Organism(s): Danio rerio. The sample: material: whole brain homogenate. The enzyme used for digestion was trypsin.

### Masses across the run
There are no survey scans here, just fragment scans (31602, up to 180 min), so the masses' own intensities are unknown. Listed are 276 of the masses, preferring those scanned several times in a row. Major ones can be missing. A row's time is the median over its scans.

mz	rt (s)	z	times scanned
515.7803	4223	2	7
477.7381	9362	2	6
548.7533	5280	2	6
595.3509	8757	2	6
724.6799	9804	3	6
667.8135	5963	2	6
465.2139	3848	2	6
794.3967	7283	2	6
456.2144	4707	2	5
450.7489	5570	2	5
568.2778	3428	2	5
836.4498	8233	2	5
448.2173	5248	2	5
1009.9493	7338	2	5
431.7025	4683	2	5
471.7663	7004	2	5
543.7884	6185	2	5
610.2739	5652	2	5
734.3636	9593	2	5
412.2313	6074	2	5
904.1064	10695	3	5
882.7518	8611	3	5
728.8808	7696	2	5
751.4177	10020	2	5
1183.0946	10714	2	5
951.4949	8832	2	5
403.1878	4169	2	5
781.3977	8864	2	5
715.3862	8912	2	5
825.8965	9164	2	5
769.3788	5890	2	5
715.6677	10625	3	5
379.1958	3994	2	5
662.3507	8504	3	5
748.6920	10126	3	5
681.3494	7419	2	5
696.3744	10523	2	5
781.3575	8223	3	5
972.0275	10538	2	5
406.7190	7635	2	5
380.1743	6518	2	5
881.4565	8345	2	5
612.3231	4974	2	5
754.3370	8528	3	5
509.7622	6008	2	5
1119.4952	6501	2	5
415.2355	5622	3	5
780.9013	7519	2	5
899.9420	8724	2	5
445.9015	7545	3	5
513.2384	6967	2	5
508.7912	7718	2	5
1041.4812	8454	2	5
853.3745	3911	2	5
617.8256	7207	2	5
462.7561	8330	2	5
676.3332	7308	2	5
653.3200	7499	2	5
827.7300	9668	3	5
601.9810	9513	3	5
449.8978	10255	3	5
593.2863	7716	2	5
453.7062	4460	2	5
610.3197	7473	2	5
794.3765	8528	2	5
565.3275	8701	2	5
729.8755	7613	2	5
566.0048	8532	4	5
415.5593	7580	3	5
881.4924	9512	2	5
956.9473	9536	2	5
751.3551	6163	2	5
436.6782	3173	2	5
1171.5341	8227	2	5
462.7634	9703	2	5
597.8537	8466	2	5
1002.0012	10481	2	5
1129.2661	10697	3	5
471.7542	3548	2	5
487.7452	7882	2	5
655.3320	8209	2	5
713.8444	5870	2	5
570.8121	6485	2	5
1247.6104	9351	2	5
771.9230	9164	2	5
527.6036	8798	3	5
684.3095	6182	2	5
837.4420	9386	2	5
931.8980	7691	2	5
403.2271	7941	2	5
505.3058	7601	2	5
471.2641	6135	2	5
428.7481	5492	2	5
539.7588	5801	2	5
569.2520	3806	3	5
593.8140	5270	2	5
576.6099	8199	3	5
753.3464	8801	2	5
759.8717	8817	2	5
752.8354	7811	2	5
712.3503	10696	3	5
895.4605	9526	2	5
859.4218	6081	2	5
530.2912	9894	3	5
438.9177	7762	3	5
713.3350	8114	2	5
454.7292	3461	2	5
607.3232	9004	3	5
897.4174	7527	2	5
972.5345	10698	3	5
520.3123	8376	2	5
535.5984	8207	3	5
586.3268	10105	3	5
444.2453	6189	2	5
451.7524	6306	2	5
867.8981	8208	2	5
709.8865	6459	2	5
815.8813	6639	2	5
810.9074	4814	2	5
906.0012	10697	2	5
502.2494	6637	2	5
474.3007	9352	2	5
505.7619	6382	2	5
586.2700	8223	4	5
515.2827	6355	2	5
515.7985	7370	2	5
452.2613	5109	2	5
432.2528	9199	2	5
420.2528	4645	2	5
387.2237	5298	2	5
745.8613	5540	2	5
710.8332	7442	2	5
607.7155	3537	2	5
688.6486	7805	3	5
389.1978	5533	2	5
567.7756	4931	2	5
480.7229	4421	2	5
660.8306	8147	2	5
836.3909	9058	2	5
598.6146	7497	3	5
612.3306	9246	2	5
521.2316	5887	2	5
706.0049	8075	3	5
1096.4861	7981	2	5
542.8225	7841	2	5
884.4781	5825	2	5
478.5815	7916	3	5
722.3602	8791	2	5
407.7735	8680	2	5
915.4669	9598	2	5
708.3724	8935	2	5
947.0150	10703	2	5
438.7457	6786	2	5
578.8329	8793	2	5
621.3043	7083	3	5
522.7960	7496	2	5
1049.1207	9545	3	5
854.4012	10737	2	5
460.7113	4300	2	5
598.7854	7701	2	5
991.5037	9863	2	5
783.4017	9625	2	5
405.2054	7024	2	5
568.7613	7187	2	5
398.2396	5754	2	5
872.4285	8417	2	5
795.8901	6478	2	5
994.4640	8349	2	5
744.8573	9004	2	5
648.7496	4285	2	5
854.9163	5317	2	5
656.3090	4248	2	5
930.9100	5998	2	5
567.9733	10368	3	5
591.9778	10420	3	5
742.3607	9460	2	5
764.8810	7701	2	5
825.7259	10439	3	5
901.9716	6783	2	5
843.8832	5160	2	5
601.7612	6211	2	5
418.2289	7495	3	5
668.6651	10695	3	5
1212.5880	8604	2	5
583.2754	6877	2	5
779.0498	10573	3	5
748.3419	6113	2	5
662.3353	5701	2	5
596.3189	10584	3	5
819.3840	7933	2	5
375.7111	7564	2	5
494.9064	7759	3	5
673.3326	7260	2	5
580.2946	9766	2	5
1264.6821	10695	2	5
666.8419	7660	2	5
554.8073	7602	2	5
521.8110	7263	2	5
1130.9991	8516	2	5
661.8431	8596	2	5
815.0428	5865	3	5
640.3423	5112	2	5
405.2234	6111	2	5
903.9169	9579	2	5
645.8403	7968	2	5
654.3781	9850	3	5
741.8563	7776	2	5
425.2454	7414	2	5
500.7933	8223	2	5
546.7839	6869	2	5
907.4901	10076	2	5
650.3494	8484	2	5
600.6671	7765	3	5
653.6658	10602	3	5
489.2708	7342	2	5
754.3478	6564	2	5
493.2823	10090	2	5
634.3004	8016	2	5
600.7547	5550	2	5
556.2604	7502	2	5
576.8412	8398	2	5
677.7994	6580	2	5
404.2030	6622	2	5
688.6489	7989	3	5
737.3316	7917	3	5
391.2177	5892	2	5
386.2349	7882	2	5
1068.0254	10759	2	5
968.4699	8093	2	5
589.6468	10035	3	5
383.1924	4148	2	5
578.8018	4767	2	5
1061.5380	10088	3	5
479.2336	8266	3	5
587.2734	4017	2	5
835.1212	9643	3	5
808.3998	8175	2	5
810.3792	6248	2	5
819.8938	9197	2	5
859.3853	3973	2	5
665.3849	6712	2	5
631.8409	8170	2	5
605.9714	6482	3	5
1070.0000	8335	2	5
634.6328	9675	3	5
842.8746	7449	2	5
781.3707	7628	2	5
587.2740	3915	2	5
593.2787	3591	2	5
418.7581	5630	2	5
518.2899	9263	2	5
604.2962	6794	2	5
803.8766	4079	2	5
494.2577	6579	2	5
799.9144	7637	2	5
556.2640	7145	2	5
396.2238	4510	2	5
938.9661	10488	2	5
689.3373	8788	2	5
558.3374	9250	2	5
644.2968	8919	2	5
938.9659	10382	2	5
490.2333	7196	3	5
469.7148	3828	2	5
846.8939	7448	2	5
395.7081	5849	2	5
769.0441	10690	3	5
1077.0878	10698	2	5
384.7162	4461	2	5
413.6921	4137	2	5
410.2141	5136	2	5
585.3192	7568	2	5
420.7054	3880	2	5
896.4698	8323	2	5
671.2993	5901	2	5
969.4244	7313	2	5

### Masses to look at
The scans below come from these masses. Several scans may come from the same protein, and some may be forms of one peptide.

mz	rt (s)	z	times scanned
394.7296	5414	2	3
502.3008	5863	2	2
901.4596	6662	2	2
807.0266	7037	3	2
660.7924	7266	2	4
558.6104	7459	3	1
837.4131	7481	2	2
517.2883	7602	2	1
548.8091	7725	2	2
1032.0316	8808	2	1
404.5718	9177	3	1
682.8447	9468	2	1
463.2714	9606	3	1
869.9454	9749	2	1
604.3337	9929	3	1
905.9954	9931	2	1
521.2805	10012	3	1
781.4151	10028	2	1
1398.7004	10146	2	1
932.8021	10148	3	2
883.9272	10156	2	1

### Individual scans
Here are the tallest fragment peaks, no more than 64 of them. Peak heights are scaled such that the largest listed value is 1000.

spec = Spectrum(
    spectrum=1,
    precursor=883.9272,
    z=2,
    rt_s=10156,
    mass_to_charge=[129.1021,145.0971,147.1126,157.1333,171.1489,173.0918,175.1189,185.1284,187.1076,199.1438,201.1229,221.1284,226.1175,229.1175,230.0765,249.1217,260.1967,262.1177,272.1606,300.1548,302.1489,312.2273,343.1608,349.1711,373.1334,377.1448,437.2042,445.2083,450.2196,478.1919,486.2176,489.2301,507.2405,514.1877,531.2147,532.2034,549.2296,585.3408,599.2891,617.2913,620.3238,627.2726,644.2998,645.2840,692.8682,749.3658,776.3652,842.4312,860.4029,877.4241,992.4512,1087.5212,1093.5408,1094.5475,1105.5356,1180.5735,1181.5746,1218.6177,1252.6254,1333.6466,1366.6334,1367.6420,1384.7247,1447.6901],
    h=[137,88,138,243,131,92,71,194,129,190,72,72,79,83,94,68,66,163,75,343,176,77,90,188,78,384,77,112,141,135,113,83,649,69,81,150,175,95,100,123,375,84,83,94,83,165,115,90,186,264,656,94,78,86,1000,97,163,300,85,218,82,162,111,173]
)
Peptide call: ATFNDILDQEIGTSDK, probability 99%
Fragment assignments: 1105.5356 [y10], 992.4512 [y9], 507.2405 [y5], 377.1448 [FND internal], 620.3238 [y6], 300.1548 [EIG internal], 1218.6177 [y11], 877.4241 [y8], 1333.6466 [y12], 349.1711 [y3], 860.4029 [y8-NH3], 302.1489 [b3-H2O], 549.2296 [b5], 1447.6901 [y13], 749.3658 [y7], 262.1177 [FN internal], 532.2034 [b5-NH3], 450.2196 [y4], 147.1126 [y1], 129.1021 [y1-H2O], 478.1919 [TFND internal], 486.2176 [LDQE internal], 230.0765 [ND internal], 1087.5212 [y10-H2O], 645.2840 [b6-NH3], 173.0918 [b2], 343.1608 [NDI internal], 145.0971 [a2], 644.2998 [b6-H2O], 489.2301 [y5-H2O], 229.1175 [DI internal], 531.2147 [b5-H2O], 373.1334 [DQE internal], 272.1606 [IGT internal], 201.1229 [DI-CO internal], 221.1284 [TF-CO internal], 249.1217 [TF internal]

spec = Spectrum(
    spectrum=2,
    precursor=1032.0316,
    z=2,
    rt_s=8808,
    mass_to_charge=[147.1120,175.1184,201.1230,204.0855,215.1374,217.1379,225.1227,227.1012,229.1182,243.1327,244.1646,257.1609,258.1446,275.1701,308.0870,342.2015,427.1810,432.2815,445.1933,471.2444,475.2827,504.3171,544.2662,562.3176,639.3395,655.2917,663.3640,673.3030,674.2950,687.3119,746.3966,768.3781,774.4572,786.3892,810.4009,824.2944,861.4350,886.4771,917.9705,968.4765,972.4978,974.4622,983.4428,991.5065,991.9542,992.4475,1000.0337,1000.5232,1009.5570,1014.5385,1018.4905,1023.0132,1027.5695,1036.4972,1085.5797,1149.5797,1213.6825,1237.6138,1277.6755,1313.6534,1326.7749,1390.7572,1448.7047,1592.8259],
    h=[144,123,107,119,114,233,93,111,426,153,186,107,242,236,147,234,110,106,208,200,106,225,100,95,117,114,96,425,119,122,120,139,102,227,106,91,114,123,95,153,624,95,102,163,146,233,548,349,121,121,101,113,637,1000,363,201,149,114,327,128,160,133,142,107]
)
Peptide call: VELESDIKLPEM(+15.99)TSSIQK, probability 99%
Fragment assignments: 1036.4972 [y9], 1027.5695 [b9], 972.4978 [y9-CH4SO], 1000.0337 [parent-CH4SO²⁺], 229.1182 [b2], 673.3030 [b6], 1085.5797 [y10-CH4SO], 1277.6755 [y11], 258.1446 [y2-NH3], 275.1701 [y2], 342.2015 [b3], 786.3892 [b7], 445.1933 [LESD internal], 1149.5797 [y10], 471.2444 [b4], 243.1327 [EL internal], 1213.6825 [y11-CH4SO], 147.1120 [y1], 768.3781 [b7-H2O], 1390.7572 [y12], 1009.5570 [b9-H2O], 639.3395 [y11²⁺], 861.4350 [y15²⁺], 655.2917 [b6-H2O], 215.1374 [EL-CO internal], 1023.0132 [parent-H2O²⁺], 227.1012 [PE internal], 257.1609 [y2-H2O], 201.1230 [a2], 1592.8259 [y14], 810.4009 [y7], 475.2827 [y4], 1018.4905 [y9-H2O], 663.3640 [y6], 917.9705 [y16²⁺], 562.3176 [y5], 225.1227 [EL-H2O internal]

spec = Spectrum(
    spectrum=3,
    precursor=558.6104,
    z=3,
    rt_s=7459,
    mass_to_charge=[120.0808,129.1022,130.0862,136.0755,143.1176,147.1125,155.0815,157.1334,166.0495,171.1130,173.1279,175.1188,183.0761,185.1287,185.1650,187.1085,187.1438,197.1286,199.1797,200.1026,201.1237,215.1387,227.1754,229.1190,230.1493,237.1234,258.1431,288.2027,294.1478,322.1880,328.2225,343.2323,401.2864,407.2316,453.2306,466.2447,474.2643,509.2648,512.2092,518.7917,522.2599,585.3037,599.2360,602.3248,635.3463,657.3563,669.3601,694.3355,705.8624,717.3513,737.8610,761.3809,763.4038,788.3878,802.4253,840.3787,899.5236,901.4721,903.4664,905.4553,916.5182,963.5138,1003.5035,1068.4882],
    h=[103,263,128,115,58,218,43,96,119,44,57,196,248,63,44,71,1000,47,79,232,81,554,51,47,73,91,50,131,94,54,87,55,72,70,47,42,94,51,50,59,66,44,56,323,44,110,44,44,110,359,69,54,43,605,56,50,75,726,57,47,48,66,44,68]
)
Peptide call: AQSDATHSIQIDLM(+15.99)K, probability 99%
Fragment assignments: 129.1022 [y1-H2O], 183.0761 [b2-NH3], 200.1026 [b2], 147.1125 [y1], 130.0862 [y1-NH3], 705.8624 [y13-CH4SO²⁺], 294.1478 [y2], 899.5236 [y8-CH4SO], 230.1493 [y2-CH4SO], 407.2316 [y3], 737.8610 [y13²⁺], 963.5138 [y8], 522.2599 [y4], 343.2323 [y3-CH4SO], 694.3355 [y12²⁺], 635.3463 [y5], 763.4038 [y6]

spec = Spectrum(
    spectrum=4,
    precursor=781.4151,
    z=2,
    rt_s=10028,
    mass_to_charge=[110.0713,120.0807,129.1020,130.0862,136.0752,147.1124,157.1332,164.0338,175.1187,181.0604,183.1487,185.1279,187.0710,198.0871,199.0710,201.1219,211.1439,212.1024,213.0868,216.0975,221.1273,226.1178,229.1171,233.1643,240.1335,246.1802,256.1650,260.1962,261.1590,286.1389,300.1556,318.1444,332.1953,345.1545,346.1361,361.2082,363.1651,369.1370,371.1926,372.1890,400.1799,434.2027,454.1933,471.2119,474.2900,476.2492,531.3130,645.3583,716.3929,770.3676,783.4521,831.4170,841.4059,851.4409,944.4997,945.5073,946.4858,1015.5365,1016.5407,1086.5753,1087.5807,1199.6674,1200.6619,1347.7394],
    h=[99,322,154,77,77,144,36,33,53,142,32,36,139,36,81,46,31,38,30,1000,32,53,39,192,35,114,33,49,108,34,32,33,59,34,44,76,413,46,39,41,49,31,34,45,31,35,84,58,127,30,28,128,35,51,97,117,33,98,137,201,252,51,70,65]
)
Peptide call: SQFIAALDANGLDVK, probability 99%
Fragment assignments: 216.0975 [b2], 363.1651 [b3], 120.0807 [immonium F], 1087.5807 [y11 isotope], 1086.5753 [y11], 233.1643 [FI-CO internal], 129.1020 [y1-H2O], 147.1124 [y1], 187.0710 [DA internal], 831.4170 [y8], 716.3929 [y7], 246.1802 [y2], 261.1590 [FI internal], 1015.5365 [y10], 944.4997 [y9], 531.3130 [y5], 199.0710 [b2-NH3], 130.0862 [y1-NH3], 361.2082 [y3], 1200.6619 [y12 isotope], 332.1953 [FIA internal], 645.3583 [y6], 1199.6674 [y12], 400.1799 [NGLD internal], 201.1219 [LD-CO internal], 346.1361 [b3-NH3], 371.1926 [AALD internal], 229.1171 [LD internal], 198.0871 [b2-H2O], 185.1279 [IA internal], 157.1332 [IA-CO internal], 476.2492 [b4], 286.1389 [GLD internal], 345.1545 [b3-H2O], 256.1650 [IAA internal], 300.1556 [ALD internal], 474.2900 [y4]

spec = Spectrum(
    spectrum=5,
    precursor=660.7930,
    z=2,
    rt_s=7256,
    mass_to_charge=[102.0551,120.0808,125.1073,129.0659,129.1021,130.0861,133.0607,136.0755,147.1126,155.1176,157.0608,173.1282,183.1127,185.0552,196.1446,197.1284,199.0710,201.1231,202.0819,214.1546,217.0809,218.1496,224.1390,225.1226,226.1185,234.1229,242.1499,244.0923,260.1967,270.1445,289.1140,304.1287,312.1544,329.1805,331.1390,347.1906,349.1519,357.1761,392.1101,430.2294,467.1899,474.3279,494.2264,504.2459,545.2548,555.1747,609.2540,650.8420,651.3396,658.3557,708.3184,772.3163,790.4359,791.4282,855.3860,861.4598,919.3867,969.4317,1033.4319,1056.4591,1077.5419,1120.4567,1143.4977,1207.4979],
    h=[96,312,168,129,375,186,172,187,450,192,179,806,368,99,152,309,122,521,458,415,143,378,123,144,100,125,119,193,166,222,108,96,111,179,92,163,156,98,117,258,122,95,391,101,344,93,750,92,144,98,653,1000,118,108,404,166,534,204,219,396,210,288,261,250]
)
Peptide call: LSSNFYDM(+15.99)EAK, probability 99%
Fragment assignments: 772.3163 [y6], 173.1282 [a2], 609.2540 [y5], 708.3184 [y6-CH4SO], 919.3867 [y7], 201.1231 [b2], 202.0819 [SN internal], 147.1126 [y1], 855.3860 [y7-CH4SO], 1056.4591 [y9-CH4SO], 494.2264 [y4], 218.1496 [y2], 129.1021 [y1-H2O], 183.1127 [b2-H2O], 545.2548 [y5-CH4SO], 120.0808 [immonium F], 1120.4567 [y9], 1143.4977 [y10-CH4SO], 430.2294 [y4-CH4SO], 1207.4979 [y10], 270.1445 [b3-H2O], 1033.4319 [y8], 969.4317 [y8-CH4SO], 136.0755 [immonium Y], 130.0861 [y1-NH3], 329.1805 [y3-H2O], 347.1906 [y3], 349.1519 [SNF internal], 392.1101 [DM(+15.99)E internal], 289.1140 [SSN internal], 102.0551 [immonium E], 555.1747 [YDM(+15.99)E internal], 331.1390 [SNF-H2O internal]

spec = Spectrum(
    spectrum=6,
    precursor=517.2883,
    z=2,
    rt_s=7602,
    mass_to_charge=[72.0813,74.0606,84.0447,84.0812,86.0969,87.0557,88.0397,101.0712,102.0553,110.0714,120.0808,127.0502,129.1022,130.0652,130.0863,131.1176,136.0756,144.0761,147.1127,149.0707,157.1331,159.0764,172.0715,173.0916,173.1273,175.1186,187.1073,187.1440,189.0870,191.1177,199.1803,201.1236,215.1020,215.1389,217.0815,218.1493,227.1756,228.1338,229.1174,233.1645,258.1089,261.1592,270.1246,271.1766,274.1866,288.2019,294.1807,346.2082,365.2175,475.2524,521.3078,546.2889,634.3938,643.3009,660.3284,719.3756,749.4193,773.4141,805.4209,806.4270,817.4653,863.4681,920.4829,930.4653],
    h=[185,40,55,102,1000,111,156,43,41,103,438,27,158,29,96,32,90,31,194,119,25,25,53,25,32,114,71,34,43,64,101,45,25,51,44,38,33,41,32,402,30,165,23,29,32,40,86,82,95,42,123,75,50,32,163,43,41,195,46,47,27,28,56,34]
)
Peptide call: LFLNAEGAAK, probability 99%
Fragment assignments: 86.0969 [immonium L/I], 120.0808 [immonium F], 233.1645 [a2], 773.4141 [y8], 147.1127 [y1], 261.1592 [b2], 660.3284 [y7], 129.1022 [y1-H2O], 87.0557 [immonium N], 84.0812 [immonium K-NH3], 130.0863 [y1-NH3], 346.2082 [y4], 546.2889 [y6], 920.4829 [y9], 84.0447 [immonium E-H2O], 201.1236 [y2-NH3], 475.2524 [y5], 228.1338 [LN internal], 102.0553 [immonium E], 218.1493 [y2], 643.3009 [y7-NH3], 258.1089 [AEG internal], 271.1766 [y3-H2O]
Likely also present: NGNDLGVAFK (2+), giving 172.0715 [b2], 294.1807 [y2], 365.2175 [y3], 521.3078 [y5], 634.3938 [y6], 749.4193 [y7]

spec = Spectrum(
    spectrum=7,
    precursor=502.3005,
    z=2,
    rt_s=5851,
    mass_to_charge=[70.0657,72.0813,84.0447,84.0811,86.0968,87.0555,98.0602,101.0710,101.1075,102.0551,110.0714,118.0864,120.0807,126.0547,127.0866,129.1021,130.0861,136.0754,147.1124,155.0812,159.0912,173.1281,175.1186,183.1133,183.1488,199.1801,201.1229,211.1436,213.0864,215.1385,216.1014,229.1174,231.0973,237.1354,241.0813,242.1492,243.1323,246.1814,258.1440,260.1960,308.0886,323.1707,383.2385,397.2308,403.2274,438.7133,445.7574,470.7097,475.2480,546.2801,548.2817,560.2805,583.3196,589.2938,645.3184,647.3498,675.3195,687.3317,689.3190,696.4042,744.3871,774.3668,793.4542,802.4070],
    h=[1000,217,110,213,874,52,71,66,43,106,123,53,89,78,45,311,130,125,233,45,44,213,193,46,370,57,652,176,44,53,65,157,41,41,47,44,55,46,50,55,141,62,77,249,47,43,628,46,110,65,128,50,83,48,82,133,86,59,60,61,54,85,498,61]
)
Peptide call: IPPLAEHVK, probability 99%
Fragment assignments: 70.0657 [immonium P], 86.0968 [immonium L/I], 445.7574 [y8²⁺], 793.4542 [y7], 183.1488 [a2], 129.1021 [y1-H2O], 397.2308 [y7²⁺], 147.1124 [y1], 72.0813 [immonium V], 84.0811 [immonium K-NH3], 211.1436 [b2], 647.3498 [PLAEHV internal], 130.0861 [y1-NH3], 548.2817 [PLAEH internal], 110.0714 [immonium H], 84.0447 [immonium E-H2O], 102.0551 [immonium E], 583.3196 [y5], 383.2385 [y3], 696.4042 [y6], 246.1814 [y2], 101.1075 [immonium K], 237.1354 [HV internal]

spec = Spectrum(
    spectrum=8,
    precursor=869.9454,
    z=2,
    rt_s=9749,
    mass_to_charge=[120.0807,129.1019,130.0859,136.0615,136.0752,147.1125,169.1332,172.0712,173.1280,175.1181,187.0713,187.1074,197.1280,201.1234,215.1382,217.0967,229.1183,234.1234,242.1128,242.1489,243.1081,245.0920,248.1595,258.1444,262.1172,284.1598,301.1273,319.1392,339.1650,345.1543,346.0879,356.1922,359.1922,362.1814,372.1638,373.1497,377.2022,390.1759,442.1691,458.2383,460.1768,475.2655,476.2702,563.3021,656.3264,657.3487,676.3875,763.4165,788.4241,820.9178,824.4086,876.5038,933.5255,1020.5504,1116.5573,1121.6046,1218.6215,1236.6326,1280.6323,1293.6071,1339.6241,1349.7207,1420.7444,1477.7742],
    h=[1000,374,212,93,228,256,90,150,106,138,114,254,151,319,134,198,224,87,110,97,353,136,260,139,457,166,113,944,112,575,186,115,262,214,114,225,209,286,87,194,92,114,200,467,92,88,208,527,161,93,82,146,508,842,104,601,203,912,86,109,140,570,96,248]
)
Peptide call: FNGALDTSGLSLSVETK, probability 99%
Fragment assignments: 120.0807 [immonium F], 319.1392 [b3], 1236.6326 [y12], 1020.5504 [y10], 1121.6046 [y11], 1349.7207 [y13], 763.4165 [y7], 933.5255 [y9], 563.3021 [y5], 262.1172 [b2], 129.1019 [y1-H2O], 243.1081 [NGA internal], 201.1234 [LS internal], 390.1759 [b4], 359.1922 [y3-H2O], 248.1595 [y2], 147.1125 [y1], 187.1074 [SV internal], 1477.7742 [y15], 373.1497 [b4-NH3], 229.1183 [LD internal], 362.1814 [a4], 130.0859 [y1-NH3], 377.2022 [y3], 676.3875 [y6], 1218.6215 [y12-H2O], 476.2702 [y4], 172.0712 [NG internal], 876.5038 [y8], 258.1444 [SGL internal], 245.0920 [b2-NH3], 356.1922 [NGAL internal], 372.1638 [b4-H2O], 301.1273 [b3-H2O], 173.1280 [LS-CO internal], 242.1489 [GAL internal], 1420.7444 [y14], 234.1234 [a2]

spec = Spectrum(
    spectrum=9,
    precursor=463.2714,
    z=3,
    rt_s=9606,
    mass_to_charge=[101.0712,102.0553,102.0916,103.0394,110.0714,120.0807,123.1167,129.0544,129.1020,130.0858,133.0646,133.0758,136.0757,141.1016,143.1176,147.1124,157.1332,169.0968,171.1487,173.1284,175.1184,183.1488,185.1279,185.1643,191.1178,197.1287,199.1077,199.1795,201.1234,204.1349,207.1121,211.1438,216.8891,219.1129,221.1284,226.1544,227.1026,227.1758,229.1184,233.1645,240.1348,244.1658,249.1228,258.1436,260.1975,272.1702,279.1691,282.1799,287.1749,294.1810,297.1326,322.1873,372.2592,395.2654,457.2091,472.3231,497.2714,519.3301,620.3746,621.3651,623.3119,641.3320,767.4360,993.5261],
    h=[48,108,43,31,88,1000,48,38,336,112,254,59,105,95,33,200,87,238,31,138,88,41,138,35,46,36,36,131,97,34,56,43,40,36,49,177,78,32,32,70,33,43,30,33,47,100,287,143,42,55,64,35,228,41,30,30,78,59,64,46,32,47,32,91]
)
Peptide call: IPALPEFTFPKK, probability 98%
Fragment assignments: 120.0807 [immonium F], 129.1020 [y1-H2O], 372.2592 [y3], 147.1124 [y1], 282.1799 [b3], 130.0858 [y1-NH3], 102.0553 [immonium E], 993.5261 [y8], 497.2714 [y8²⁺], 620.3746 [y5], 519.3301 [y4], 621.3651 [b6], 211.1438 [b2], 183.1488 [a2], 395.2654 [b4], 767.4360 [y6]

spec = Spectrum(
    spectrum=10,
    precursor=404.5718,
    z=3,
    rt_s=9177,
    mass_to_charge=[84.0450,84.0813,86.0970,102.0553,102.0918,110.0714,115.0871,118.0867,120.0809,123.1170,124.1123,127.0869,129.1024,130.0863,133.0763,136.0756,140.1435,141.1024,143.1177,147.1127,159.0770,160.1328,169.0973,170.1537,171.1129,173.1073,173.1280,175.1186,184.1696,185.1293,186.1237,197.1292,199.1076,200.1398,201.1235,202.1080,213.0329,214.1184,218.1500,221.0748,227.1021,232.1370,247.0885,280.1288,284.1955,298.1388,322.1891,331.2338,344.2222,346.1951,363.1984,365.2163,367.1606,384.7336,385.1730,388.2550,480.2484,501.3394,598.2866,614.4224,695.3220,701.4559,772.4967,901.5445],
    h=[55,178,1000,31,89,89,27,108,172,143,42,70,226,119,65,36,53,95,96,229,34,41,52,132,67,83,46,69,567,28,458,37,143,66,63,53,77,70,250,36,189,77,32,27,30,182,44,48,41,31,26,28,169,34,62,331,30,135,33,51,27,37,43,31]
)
Peptide call: NVPEASLIGLAK, probability 99%
Fragment assignments: 86.0970 [immonium L/I], 186.1237 [a2], 388.2550 [y4], 218.1500 [y2], 147.1127 [y1], 129.1024 [y1-H2O], 227.1021 [PE internal], 298.1388 [PEA internal], 84.0813 [immonium K-NH3], 199.1076 [PE-CO internal], 501.3394 [y5], 130.0863 [y1-NH3], 143.1177 [IG-CO internal], 214.1184 [b2], 171.1129 [IG internal], 200.1398 [y2-H2O], 201.1235 [y2-NH3], 385.1730 [PEAS internal], 84.0450 [immonium E-H2O], 614.4224 [y6], 331.2338 [y3], 772.4967 [y8], 701.4559 [y7], 197.1292 [VP internal], 159.0770 [AS internal], 598.2866 [b6], 102.0553 [immonium E], 284.1955 [LIG internal], 185.1293 [LA internal], 280.1288 [PEA-H2O internal]

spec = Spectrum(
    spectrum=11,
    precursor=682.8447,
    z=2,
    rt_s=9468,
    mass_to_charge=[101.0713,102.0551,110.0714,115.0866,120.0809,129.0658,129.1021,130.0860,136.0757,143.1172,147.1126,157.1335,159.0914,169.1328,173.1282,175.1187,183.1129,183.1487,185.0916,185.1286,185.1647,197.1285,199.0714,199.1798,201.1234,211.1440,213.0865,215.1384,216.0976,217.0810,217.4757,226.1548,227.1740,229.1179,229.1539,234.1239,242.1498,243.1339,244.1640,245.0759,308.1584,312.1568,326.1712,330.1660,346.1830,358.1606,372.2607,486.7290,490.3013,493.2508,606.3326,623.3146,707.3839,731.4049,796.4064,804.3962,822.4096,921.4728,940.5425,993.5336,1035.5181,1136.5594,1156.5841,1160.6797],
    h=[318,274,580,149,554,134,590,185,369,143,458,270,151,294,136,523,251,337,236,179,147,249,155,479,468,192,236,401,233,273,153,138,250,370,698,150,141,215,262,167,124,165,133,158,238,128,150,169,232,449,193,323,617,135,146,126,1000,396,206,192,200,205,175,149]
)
Peptide call: IDTNVDTLFGNR, probability 99%
Fragment assignments: 822.4096 [y7], 707.3839 [y6], 120.0809 [immonium F], 175.1187 [y1], 201.1234 [a2], 493.2508 [y4], 921.4728 [y8], 229.1179 [b2], 346.1830 [y3], 1136.5594 [y10], 1035.5181 [y9], 606.3326 [y5], 312.1568 [b3-H2O], 330.1660 [b3], 804.3962 [y7-H2O]

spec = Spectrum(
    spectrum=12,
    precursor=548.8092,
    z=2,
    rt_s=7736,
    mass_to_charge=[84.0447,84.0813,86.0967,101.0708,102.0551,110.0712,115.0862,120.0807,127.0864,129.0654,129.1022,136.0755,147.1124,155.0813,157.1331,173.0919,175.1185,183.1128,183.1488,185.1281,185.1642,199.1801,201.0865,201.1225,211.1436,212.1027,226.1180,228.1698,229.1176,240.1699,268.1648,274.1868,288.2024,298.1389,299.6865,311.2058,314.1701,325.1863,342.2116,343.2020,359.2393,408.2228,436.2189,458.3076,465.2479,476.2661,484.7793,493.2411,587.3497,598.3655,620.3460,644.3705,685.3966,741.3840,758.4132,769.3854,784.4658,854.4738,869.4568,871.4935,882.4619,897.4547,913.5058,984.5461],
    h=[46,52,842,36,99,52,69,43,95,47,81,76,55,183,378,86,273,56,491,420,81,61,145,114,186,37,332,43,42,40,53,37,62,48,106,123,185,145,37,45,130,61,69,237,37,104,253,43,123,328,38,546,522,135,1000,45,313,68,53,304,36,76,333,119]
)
Peptide call: AGPLNGEVALR, probability 99%
Fragment assignments: 758.4132 [y7], 86.0967 [immonium L/I], 644.3705 [y6], 183.1488 [PL-CO internal], 185.1281 [AL internal], 157.1331 [AL-CO internal], 226.1180 [b3], 871.4935 [y8], 175.1185 [y1], 484.7793 [y9²⁺], 458.3076 [y4], 211.1436 [PL internal], 155.0813 [GP internal], 325.1863 [PLN internal], 741.3840 [y7-NH3], 359.2393 [y3], 587.3497 [y5], 201.1225 [EV-CO internal], 476.2661 [y9-NH3²⁺], 102.0551 [immonium E], 127.0864 [GP-CO internal], 436.2189 [b5-NH3], 854.4738 [y8-NH3], 288.2024 [y2], 268.1648 [GPL internal], 129.0654 [b2], 84.0447 [immonium E-H2O], 493.2411 [b6-NH3], 229.1176 [EV internal], 342.2116 [y3-NH3], 101.0708 [a2]

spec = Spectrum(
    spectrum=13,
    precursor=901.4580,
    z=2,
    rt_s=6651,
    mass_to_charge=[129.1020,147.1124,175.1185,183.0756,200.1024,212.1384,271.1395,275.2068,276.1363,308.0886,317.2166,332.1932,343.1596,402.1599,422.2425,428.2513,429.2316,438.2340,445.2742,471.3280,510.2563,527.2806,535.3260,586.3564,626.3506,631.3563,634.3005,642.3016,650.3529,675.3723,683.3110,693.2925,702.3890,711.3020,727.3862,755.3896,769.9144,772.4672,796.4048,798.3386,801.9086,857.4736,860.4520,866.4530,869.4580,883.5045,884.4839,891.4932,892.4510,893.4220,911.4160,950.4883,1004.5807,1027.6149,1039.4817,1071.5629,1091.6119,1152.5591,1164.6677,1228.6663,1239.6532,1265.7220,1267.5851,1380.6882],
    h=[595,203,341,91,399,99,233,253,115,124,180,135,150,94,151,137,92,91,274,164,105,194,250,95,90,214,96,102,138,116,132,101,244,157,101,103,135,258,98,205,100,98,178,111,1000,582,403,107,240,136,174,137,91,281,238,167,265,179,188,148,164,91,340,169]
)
Against scan 3, the neutral mass is about 128.09 Da heavier. The peaks in common include that scan's b2 and y1. Moved by the same mass: that scan's y2 to 422.2425 (y3 here), y3 to 535.3260 (y4 here), y4 to 650.3529 (y5 here), y6 to 891.4932 (y7 here), y8 to 1091.6119 (y9 here).
Peptide call: AQSDATHSIQIDLM(+15.99)KK, probability 99%
Fragment assignments: 869.4580 [parent-CH4SO²⁺], 129.1020 [y1-H2O], 200.1024 [b2], 1267.5851 [b12], 1027.6149 [y9-CH4SO], 1091.6119 [y9], 275.2068 [y2], 535.3260 [y4], 892.4510 [parent-H2O²⁺], 1039.4817 [b10], 798.3386 [b8], 147.1124 [y1], 1164.6677 [y10-CH4SO], 1152.5591 [b11], 911.4160 [b9], 1380.6882 [b13], 471.3280 [y4-CH4SO], 711.3020 [b7], 422.2425 [y3], 1228.6663 [y10], 650.3529 [y5], 769.9144 [y14-CH4SO²⁺], 683.3110 [a7], 891.4932 [y7], 693.2925 [b7-H2O], 801.9086 [y14²⁺], 634.3005 [b12²⁺], 586.3564 [y5-CH4SO], 402.1599 [b4], 183.0756 [b2-NH3], 1004.5807 [y8], 1265.7220 [y11-CH4SO]

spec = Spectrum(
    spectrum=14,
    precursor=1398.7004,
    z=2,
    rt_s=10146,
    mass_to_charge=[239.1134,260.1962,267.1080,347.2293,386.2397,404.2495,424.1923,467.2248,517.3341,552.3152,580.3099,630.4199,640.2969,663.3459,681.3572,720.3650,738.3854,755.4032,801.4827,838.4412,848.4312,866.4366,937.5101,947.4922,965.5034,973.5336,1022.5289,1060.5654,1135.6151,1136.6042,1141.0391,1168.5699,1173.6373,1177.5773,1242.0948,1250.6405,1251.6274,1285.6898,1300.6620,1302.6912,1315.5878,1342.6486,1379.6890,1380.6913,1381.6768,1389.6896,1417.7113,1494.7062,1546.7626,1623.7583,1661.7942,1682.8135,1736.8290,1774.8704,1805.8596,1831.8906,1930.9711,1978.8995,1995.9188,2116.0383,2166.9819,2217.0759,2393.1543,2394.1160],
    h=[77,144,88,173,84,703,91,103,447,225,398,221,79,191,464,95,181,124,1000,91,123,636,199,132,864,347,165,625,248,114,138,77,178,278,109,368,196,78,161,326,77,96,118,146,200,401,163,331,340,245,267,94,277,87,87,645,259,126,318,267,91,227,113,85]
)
Peptide call: ISLEHTGQVGLDEDEISGDGNLLGSIK, probability 99%
Fragment assignments: 801.4827 [y8], 965.5034 [b9], 404.2495 [y4], 1831.8906 [y18], 866.4366 [b8], 1060.5654 [y11], 681.3572 [b6], 517.3341 [y5], 1389.6896 [parent-H2O²⁺], 580.3099 [b5], 1250.6405 [b12], 973.5336 [y10], 1546.7626 [y15], 1494.7062 [b14], 1302.6912 [y13], 1995.9188 [b19], 1177.5773 [y23²⁺], 1736.8290 [b16], 1661.7942 [y16], 2116.0383 [y21], 1930.9711 [y19], 1135.6151 [b11], 1623.7583 [b15], 2217.0759 [y22], 552.3152 [a5], 630.4199 [y6], 937.5101 [a9], 663.3459 [b6-H2O], 738.3854 [b7], 1173.6373 [y12], 347.2293 [y3], 1022.5289 [b10], 1417.7113 [y14], 1380.6913 [b13 isotope], 260.1962 [y2], 947.4922 [b9-H2O], 1978.8995 [b19-NH3], 848.4312 [b8-H2O], 1379.6890 [b13], 2393.1543 [b23], 1242.0948 [y24²⁺], 467.2248 [SLEH internal], 720.3650 [b7-H2O], 424.1923 [HTGQ internal], 2166.9819 [b21], 838.4412 [a8], 267.1080 [EH internal], 1774.8704 [y17], 1805.8596 [b17-H2O], 386.2397 [y4-H2O], 239.1134 [HT internal], 1168.5699 [y23-H2O²⁺]

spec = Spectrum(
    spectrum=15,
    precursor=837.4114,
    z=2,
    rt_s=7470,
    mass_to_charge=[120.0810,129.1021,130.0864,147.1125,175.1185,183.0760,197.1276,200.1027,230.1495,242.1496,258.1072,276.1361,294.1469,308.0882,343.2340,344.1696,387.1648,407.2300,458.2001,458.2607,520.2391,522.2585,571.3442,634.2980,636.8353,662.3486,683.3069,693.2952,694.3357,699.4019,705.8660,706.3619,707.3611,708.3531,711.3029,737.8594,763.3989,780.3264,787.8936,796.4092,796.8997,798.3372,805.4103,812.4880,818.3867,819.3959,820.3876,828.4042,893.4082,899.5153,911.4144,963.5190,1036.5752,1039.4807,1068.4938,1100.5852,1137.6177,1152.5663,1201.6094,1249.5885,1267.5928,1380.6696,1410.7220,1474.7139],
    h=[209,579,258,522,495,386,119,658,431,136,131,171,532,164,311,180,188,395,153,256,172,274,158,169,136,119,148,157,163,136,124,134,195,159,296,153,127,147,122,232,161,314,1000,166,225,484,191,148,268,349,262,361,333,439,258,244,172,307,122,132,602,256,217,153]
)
Same neutral mass as scan 3, in a different charge state and at about the same time. Recurring here: that scan's y1, y2, y3, y4, y6, y8, y12²⁺ and y13²⁺.
Peptide call: AQSDATHSIQIDLM(+15.99)K, probability 99%
Fragment assignments: 805.4103 [parent-CH4SO²⁺], 200.1027 [b2], 1267.5928 [b12], 129.1021 [y1-H2O], 294.1469 [y2], 147.1125 [y1], 1039.4807 [b10], 230.1495 [y2-CH4SO], 407.2300 [y3], 183.0760 [b2-NH3], 963.5190 [y8], 899.5153 [y8-CH4SO], 1036.5752 [y9-CH4SO], 798.3372 [b8], 343.2340 [y3-CH4SO], 1152.5663 [b11], 711.3029 [b7], 522.2585 [y4], 893.4082 [b9-H2O], 911.4144 [b9], 130.0864 [y1-NH3], 458.2607 [y4-CH4SO], 1380.6696 [b13], 1100.5852 [y9], 1410.7220 [y13-CH4SO], 1137.6177 [y10-CH4SO], 520.2391 [b10²⁺], 276.1361 [y2-H2O], 634.2980 [b12²⁺], 812.4880 [y7-CH4SO], 694.3357 [y12²⁺], 571.3442 [y5-CH4SO], 693.2952 [b7-H2O], 1474.7139 [y13], 737.8594 [y13²⁺], 683.3069 [a7], 828.4042 [parent-H2O²⁺], 780.3264 [b8-H2O], 242.1496 [IQ internal], 636.8353 [y11²⁺], 699.4019 [y6-CH4SO], 706.3619 [y13-CH4SO²⁺ isotope], 1249.5885 [b12-H2O], 763.3989 [y6], 705.8660 [y13-CH4SO²⁺], 1201.6094 [y10], 662.3486 [y12-CH4SO²⁺]

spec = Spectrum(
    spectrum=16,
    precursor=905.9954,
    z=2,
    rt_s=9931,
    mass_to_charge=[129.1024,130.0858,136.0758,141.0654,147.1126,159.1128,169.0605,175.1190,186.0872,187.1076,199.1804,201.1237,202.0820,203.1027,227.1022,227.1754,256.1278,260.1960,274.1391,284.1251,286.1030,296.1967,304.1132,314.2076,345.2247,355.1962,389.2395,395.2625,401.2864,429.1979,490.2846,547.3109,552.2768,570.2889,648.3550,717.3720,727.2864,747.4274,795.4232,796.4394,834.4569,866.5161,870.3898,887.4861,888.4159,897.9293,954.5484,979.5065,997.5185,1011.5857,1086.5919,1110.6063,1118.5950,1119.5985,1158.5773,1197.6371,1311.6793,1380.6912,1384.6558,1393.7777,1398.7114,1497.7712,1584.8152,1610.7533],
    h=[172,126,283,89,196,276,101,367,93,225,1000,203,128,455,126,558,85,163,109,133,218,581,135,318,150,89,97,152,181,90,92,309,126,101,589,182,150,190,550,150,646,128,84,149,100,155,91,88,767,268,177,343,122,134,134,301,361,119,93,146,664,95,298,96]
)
Peptide call: LISVSNSLYSVTGTEIK, probability 99%
Fragment assignments: 199.1804 [a2], 997.5185 [y9], 1398.7114 [y13], 834.4569 [y8], 648.3550 [y6], 296.1967 [b3-H2O], 227.1754 [b2], 1311.6793 [y12], 1110.6063 [y10], 314.2076 [b3], 547.3109 [y5], 1197.6371 [y11], 1584.8152 [y15], 136.0758 [immonium Y], 159.1128 [SV-CO internal], 187.1076 [SV internal], 201.1237 [IS internal], 147.1126 [y1], 747.4274 [y7], 129.1024 [y1-H2O], 260.1960 [y2], 395.2625 [b4-H2O], 202.0820 [SN internal], 130.0858 [y1-NH3], 1380.6912 [y13-H2O], 274.1391 [SVS internal], 389.2395 [y3], 1497.7712 [y14], 490.2846 [y4], 979.5065 [y9-H2O], 256.1278 [SVS-H2O internal]

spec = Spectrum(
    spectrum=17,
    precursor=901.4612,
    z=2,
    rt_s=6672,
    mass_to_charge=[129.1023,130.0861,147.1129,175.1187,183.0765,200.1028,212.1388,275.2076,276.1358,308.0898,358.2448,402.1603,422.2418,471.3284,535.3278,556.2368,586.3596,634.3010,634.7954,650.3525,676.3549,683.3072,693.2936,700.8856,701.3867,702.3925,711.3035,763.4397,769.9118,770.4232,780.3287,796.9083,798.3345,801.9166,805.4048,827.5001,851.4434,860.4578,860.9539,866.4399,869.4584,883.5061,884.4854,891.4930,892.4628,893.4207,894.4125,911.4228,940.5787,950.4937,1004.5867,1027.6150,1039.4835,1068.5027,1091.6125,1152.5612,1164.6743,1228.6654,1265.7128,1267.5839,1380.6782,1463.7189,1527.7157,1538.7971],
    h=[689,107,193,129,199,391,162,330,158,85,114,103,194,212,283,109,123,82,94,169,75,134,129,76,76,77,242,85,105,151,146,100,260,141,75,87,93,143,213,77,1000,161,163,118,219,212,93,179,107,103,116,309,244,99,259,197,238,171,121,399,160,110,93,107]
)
The same precursor as scan 13 and at about the same time. Shared peaks include scan 13's y3, y4, y5, y7, y8, y9, y10 and y14²⁺.
Peptide call: AQSDATHSIQIDLM(+15.99)KK, probability 99%
Fragment assignments: 869.4584 [parent-CH4SO²⁺], 129.1023 [y1-H2O], 1267.5839 [b12], 200.1028 [b2], 275.2076 [y2], 1027.6150 [y9-CH4SO], 535.3278 [y4], 798.3345 [b8], 1091.6125 [y9], 1039.4835 [b10], 711.3035 [b7], 1164.6743 [y10-CH4SO], 892.4628 [parent-H2O²⁺], 893.4207 [b9-H2O], 471.3284 [y4-CH4SO], 183.0765 [b2-NH3], 1152.5612 [b11], 422.2418 [y3], 147.1129 [y1], 911.4228 [b9], 1228.6654 [y10], 650.3525 [y5], 1380.6782 [b13], 276.1358 [M(+15.99)K internal], 780.3287 [b8-H2O], 801.9166 [y14²⁺], 683.3072 [a7], 693.2936 [b7-H2O], 586.3596 [y5-CH4SO], 1265.7128 [y11-CH4SO], 891.4930 [y7], 1004.5867 [y8], 358.2448 [y3-CH4SO], 1463.7189 [b14-CH4SO], 556.2368 [b6-H2O], 940.5787 [y8-CH4SO], 130.0861 [y1-NH3], 769.9118 [y14-CH4SO²⁺], 402.1603 [b4], 1527.7157 [b14], 827.5001 [y7-CH4SO], 763.4397 [y6], 634.3010 [b12²⁺], 701.3867 [y12²⁺ isotope], 700.8856 [y12²⁺]

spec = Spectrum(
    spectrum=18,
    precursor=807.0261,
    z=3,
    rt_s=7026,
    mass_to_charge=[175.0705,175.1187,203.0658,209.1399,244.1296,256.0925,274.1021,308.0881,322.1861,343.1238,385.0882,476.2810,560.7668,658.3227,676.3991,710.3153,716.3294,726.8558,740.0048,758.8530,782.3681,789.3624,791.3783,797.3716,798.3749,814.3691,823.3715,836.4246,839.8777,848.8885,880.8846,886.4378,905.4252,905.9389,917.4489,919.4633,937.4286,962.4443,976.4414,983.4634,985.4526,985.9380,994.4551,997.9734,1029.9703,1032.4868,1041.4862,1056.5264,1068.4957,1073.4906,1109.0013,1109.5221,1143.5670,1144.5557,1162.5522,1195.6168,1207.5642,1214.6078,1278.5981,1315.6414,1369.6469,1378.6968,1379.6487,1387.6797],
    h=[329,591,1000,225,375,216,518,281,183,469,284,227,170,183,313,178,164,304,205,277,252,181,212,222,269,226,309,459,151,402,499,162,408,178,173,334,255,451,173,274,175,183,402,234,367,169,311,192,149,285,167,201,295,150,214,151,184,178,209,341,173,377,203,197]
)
Peptide call: SDASANLDEHTASHM(+15.99)C(+57.02)SLSLTR, probability 99%
Fragment assignments: 203.0658 [b2], 175.1187 [y1], 274.1021 [b3], 880.8846 [y15²⁺], 343.1238 [b4-H2O], 836.4246 [y7], 905.4252 [y16-CH4SO²⁺], 848.8885 [y15-CH4SO²⁺], 994.4551 [y17²⁺], 1029.9703 [y18²⁺], 1315.6414 [y12-CH4SO], 919.4633 [y8-CH4SO], 175.0705 [a2], 676.3991 [y6], 1041.4862 [y19-CH4SO²⁺], 823.3715 [y14²⁺], 726.8558 [y13-CH4SO²⁺], 1073.4906 [y19²⁺], 758.8530 [y13²⁺], 983.4634 [y8], 937.4286 [y16²⁺], 997.9734 [y18-CH4SO²⁺], 476.2810 [y4], 814.3691 [y14-H2O²⁺], 256.0925 [b3-H2O], 791.3783 [y14-CH4SO²⁺], 1278.5981 [y11], 1379.6487 [y12], 1056.5264 [y9-CH4SO], 1207.5642 [y10], 985.9380 [y17-NH3²⁺], 985.4526 [y17-H2O²⁺], 560.7668 [y9²⁺], 1109.0013 [y20²⁺]

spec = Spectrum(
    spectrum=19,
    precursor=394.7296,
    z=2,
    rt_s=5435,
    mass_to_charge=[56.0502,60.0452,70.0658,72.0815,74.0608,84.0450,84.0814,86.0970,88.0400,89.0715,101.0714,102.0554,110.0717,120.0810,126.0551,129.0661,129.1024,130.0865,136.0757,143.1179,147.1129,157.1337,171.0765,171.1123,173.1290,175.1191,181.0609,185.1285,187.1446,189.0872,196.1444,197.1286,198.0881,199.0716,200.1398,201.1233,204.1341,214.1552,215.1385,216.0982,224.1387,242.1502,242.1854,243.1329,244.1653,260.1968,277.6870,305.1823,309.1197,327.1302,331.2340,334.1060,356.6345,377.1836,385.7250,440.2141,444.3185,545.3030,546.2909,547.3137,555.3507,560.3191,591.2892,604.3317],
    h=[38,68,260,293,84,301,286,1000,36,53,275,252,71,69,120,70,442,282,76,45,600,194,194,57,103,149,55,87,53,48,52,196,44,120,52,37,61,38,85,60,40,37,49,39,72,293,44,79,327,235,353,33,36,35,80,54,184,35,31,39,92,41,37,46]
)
Peptide call: ESQLALK, probability 99%
Fragment assignments: 86.0970 [immonium L/I], 147.1129 [y1], 129.1024 [y1-H2O], 331.2340 [y3], 84.0450 [immonium E-H2O], 260.1968 [y2], 84.0814 [immonium K-NH3], 130.0865 [y1-NH3], 101.0714 [immonium Q], 102.0554 [a1], 327.1302 [b3-H2O], 157.1337 [LA-CO internal], 444.3185 [y4], 199.0716 [b2-H2O], 555.3507 [y5-NH3], 185.1285 [LA internal], 385.7250 [parent-H2O²⁺], 60.0452 [immonium S], 216.0982 [SQ internal], 440.2141 [b4-H2O], 242.1854 [y2-H2O], 189.0872 [a2], 198.0881 [SQ-H2O internal], 214.1552 [QL-CO internal], 242.1502 [QL internal]

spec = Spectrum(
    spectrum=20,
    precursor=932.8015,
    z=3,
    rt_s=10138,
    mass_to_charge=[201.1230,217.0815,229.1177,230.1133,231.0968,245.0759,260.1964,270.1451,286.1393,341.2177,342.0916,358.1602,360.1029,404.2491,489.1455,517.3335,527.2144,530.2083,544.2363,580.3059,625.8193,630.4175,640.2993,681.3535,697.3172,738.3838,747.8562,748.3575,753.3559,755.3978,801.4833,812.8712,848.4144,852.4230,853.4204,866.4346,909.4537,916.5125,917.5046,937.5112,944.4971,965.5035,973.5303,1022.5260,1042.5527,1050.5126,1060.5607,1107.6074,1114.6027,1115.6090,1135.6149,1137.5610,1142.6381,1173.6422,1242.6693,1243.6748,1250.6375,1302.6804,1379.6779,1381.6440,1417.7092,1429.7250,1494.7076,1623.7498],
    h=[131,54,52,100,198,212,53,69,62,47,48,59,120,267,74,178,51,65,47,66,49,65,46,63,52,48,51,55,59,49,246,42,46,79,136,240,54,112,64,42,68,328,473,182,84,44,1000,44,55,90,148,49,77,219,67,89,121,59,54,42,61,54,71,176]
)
The same neutral mass as scan 14, in a different charge state and at about the same time. Shared peaks include scan 14's y5, y6, y8, y10, y11, y12, y13 and y14.
Peptide call: ISLEHTGQVGLDEDEISGDGNLLGSIK, probability 99%
Fragment assignments: 1060.5607 [y11], 973.5303 [y10], 965.5035 [b9], 404.2491 [y4], 801.4833 [y8], 866.4346 [b8], 1173.6422 [y12], 245.0759 [DE internal], 1022.5260 [b10], 517.3335 [y5], 1623.7498 [b15], 1135.6149 [b11], 201.1230 [b2], 1250.6375 [b12], 360.1029 [DED internal], 916.5125 [y9], 1042.5527 [y11-H2O], 489.1455 [DEDE internal], 1494.7076 [b14], 580.3059 [b5], 630.4175 [y6], 681.3535 [b6], 286.1393 [GLD internal], 1417.7092 [y14], 358.1602 [LDE internal], 1302.6804 [y13], 748.3575 [b14²⁺ isotope], 217.0815 [DE-CO internal], 1379.6779 [b13], 260.1964 [y2], 229.1177 [LD internal], 747.8562 [b14²⁺], 625.8193 [b12²⁺], 738.3838 [b7], 342.0916 [DED-H2O internal], 341.2177 [NLL internal], 1107.6074 [a11], 937.5112 [a9]

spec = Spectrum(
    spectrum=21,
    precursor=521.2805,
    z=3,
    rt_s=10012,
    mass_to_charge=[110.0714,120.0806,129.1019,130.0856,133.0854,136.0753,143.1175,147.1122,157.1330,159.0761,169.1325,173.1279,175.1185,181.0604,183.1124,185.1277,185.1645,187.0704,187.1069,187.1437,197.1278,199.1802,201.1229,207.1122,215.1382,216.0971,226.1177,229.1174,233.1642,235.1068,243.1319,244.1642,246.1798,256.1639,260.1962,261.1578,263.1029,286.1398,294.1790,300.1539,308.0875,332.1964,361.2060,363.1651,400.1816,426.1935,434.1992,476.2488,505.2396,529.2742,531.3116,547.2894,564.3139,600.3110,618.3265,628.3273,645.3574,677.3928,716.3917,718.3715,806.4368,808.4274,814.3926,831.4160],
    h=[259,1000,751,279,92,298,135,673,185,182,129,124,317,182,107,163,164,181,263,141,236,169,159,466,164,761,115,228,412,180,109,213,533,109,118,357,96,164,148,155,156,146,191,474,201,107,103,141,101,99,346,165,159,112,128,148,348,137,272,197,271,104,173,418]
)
The same neutral mass as scan 4, at another charge and at about the same time. Shared peaks include that scan's b4, y1, y2, y3, y5, y6, y7 and y8.
Peptide call: SQFIAALDANGLDVK, probability 99%
Fragment assignments: 120.0806 [immonium F], 216.0971 [b2], 129.1019 [y1-H2O], 147.1122 [y1], 246.1798 [y2], 363.1651 [b3], 831.4160 [y8], 233.1642 [FI-CO internal], 261.1578 [FI internal], 645.3574 [y6], 531.3116 [y5], 130.0856 [y1-NH3], 716.3917 [y7], 229.1174 [LD internal], 400.1816 [NGLD internal], 361.2060 [y3], 157.1330 [IA-CO internal], 159.0761 [DA-CO internal], 187.0704 [DA internal], 814.3926 [y8-NH3], 547.2894 [b5], 286.1398 [GLD internal], 185.1277 [IA internal], 201.1229 [LD-CO internal], 300.1539 [ALD internal], 628.3273 [y6-NH3], 332.1964 [FIA internal], 476.2488 [b4], 618.3265 [b6], 600.3110 [b6-H2O], 256.1639 [IAA internal], 529.2742 [b5-H2O]

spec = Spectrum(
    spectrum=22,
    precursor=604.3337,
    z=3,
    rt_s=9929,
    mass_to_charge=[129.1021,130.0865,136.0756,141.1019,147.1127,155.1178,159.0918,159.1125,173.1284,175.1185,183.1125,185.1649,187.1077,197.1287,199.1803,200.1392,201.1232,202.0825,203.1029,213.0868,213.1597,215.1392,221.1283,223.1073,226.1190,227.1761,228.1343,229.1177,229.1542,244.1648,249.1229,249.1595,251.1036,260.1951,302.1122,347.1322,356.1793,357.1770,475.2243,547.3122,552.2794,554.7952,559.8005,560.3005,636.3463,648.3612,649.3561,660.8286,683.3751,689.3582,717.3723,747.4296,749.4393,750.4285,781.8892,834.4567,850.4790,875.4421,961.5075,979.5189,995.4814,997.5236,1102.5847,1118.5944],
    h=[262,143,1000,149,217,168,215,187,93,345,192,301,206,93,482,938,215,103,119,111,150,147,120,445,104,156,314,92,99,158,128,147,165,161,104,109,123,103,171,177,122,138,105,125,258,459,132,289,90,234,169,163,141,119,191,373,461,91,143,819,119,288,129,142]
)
Same neutral mass as scan 16, at another charge and at about the same time. Recurring here: scan 16's b2, y1, y2, y5, y6, y7, y8 and y9.
Peptide call: LISVSNSLYSVTGTEIK, probability 99%
Fragment assignments: 136.0756 [immonium Y], 979.5189 [y9-H2O], 199.1803 [a2], 648.3612 [y6], 834.4567 [y8], 997.5236 [y9], 129.1021 [y1-H2O], 147.1127 [y1], 547.3122 [y5], 747.4296 [y7], 260.1951 [y2], 227.1761 [b2], 130.0865 [y1-NH3], 683.3751 [b7-H2O]

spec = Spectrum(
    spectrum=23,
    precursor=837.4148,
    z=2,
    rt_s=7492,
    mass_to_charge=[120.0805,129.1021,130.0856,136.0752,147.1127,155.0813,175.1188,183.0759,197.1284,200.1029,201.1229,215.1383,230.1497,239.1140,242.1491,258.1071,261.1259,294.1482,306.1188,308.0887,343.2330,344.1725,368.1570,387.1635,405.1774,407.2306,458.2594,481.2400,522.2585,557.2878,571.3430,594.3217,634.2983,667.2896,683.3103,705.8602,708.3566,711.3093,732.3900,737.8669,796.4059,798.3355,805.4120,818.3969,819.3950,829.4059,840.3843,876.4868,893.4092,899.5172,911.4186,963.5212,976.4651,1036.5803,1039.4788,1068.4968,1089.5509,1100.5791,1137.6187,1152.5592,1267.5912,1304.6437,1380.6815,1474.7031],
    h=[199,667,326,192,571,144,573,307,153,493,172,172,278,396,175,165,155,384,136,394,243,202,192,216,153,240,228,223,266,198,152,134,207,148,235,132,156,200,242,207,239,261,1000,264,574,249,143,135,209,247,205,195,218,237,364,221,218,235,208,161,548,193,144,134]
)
Same neutral mass as scan 3, at another charge. Recurring here: scan 3's b2, y1, y2, y3, y4, y8 and y13²⁺.
Peptide call: AQSDATHSIQIDLM(+15.99)K, probability 99%
Fragment assignments: 805.4120 [parent-CH4SO²⁺], 129.1021 [y1-H2O], 147.1127 [y1], 1267.5912 [b12], 200.1029 [b2], 294.1482 [y2], 1039.4788 [b10], 130.0856 [y1-NH3], 183.0759 [b2-NH3], 230.1497 [y2-CH4SO], 522.2585 [y4], 798.3355 [b8], 899.5172 [y8-CH4SO], 343.2330 [y3-CH4SO], 407.2306 [y3], 1036.5803 [y9-CH4SO], 1100.5791 [y9], 683.3103 [a7], 458.2594 [y4-CH4SO], 893.4092 [b9-H2O], 1137.6187 [y10-CH4SO], 737.8669 [y13²⁺], 634.2983 [b12²⁺], 911.4186 [b9], 711.3093 [b7], 963.5212 [y8], 1152.5592 [b11], 571.3430 [y5-CH4SO], 1380.6815 [b13], 876.4868 [y7], 1474.7031 [y13], 705.8602 [y13-CH4SO²⁺]

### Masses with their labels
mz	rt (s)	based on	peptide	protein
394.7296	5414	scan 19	ESQLALK	apobb.1
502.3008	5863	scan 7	IPPLAEHVK	apobb.1
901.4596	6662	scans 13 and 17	AQSDATHSIQIDLM(+15.99)KK	apobb.1
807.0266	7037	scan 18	SDASANLDEHTASHM(+15.99)C(+57.02)SLSLTR	apobb.1
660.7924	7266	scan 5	LSSNFYDM(+15.99)EAK	apobb.1
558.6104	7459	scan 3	AQSDATHSIQIDLM(+15.99)K	apobb.1
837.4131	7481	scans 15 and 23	AQSDATHSIQIDLM(+15.99)K	apobb.1
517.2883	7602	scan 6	LFLNAEGAAK	apobb.1
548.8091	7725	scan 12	AGPLNGEVALR	apobb.1
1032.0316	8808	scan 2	VELESDIKLPEM(+15.99)TSSIQK	apobb.1
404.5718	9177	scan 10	NVPEASLIGLAK	apobb.1
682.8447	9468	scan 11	IDTNVDTLFGNR	apobb.1
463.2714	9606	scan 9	IPALPEFTFPKK	apobb.1
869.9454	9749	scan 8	FNGALDTSGLSLSVETK	apobb.1
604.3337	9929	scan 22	LISVSNSLYSVTGTEIK	apobb.1
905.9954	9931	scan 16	LISVSNSLYSVTGTEIK	apobb.1
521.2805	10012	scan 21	SQFIAALDANGLDVK	apobb.1
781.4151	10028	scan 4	SQFIAALDANGLDVK	apobb.1
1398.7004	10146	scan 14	ISLEHTGQVGLDEDEISGDGNLLGSIK	apobb.1
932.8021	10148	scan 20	ISLEHTGQVGLDEDEISGDGNLLGSIK	apobb.1
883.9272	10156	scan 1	ATFNDILDQEIGTSDK	apobb.1

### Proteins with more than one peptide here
- Scans 1, 2, 3, 4, 5, 6, 7, 8, 9, 10, 11, 12, 13, 14, 15, 16, 17, 18, 19, 20, 21, 22 and 23: 17 peptides of Apolipoprotein Bb, tandem duplicate 1 isoform X1 (apobb.1, A0A8M2B7H0). These scans cover residues 904-920, 922-930, 1047-1074, 1110-1127, 1160-1175, 1207-1228, 1304-1314, 1407-1444, 1507-1513, 1542-1553, 1556-1592 and 1616-1632 of its 3739 residues.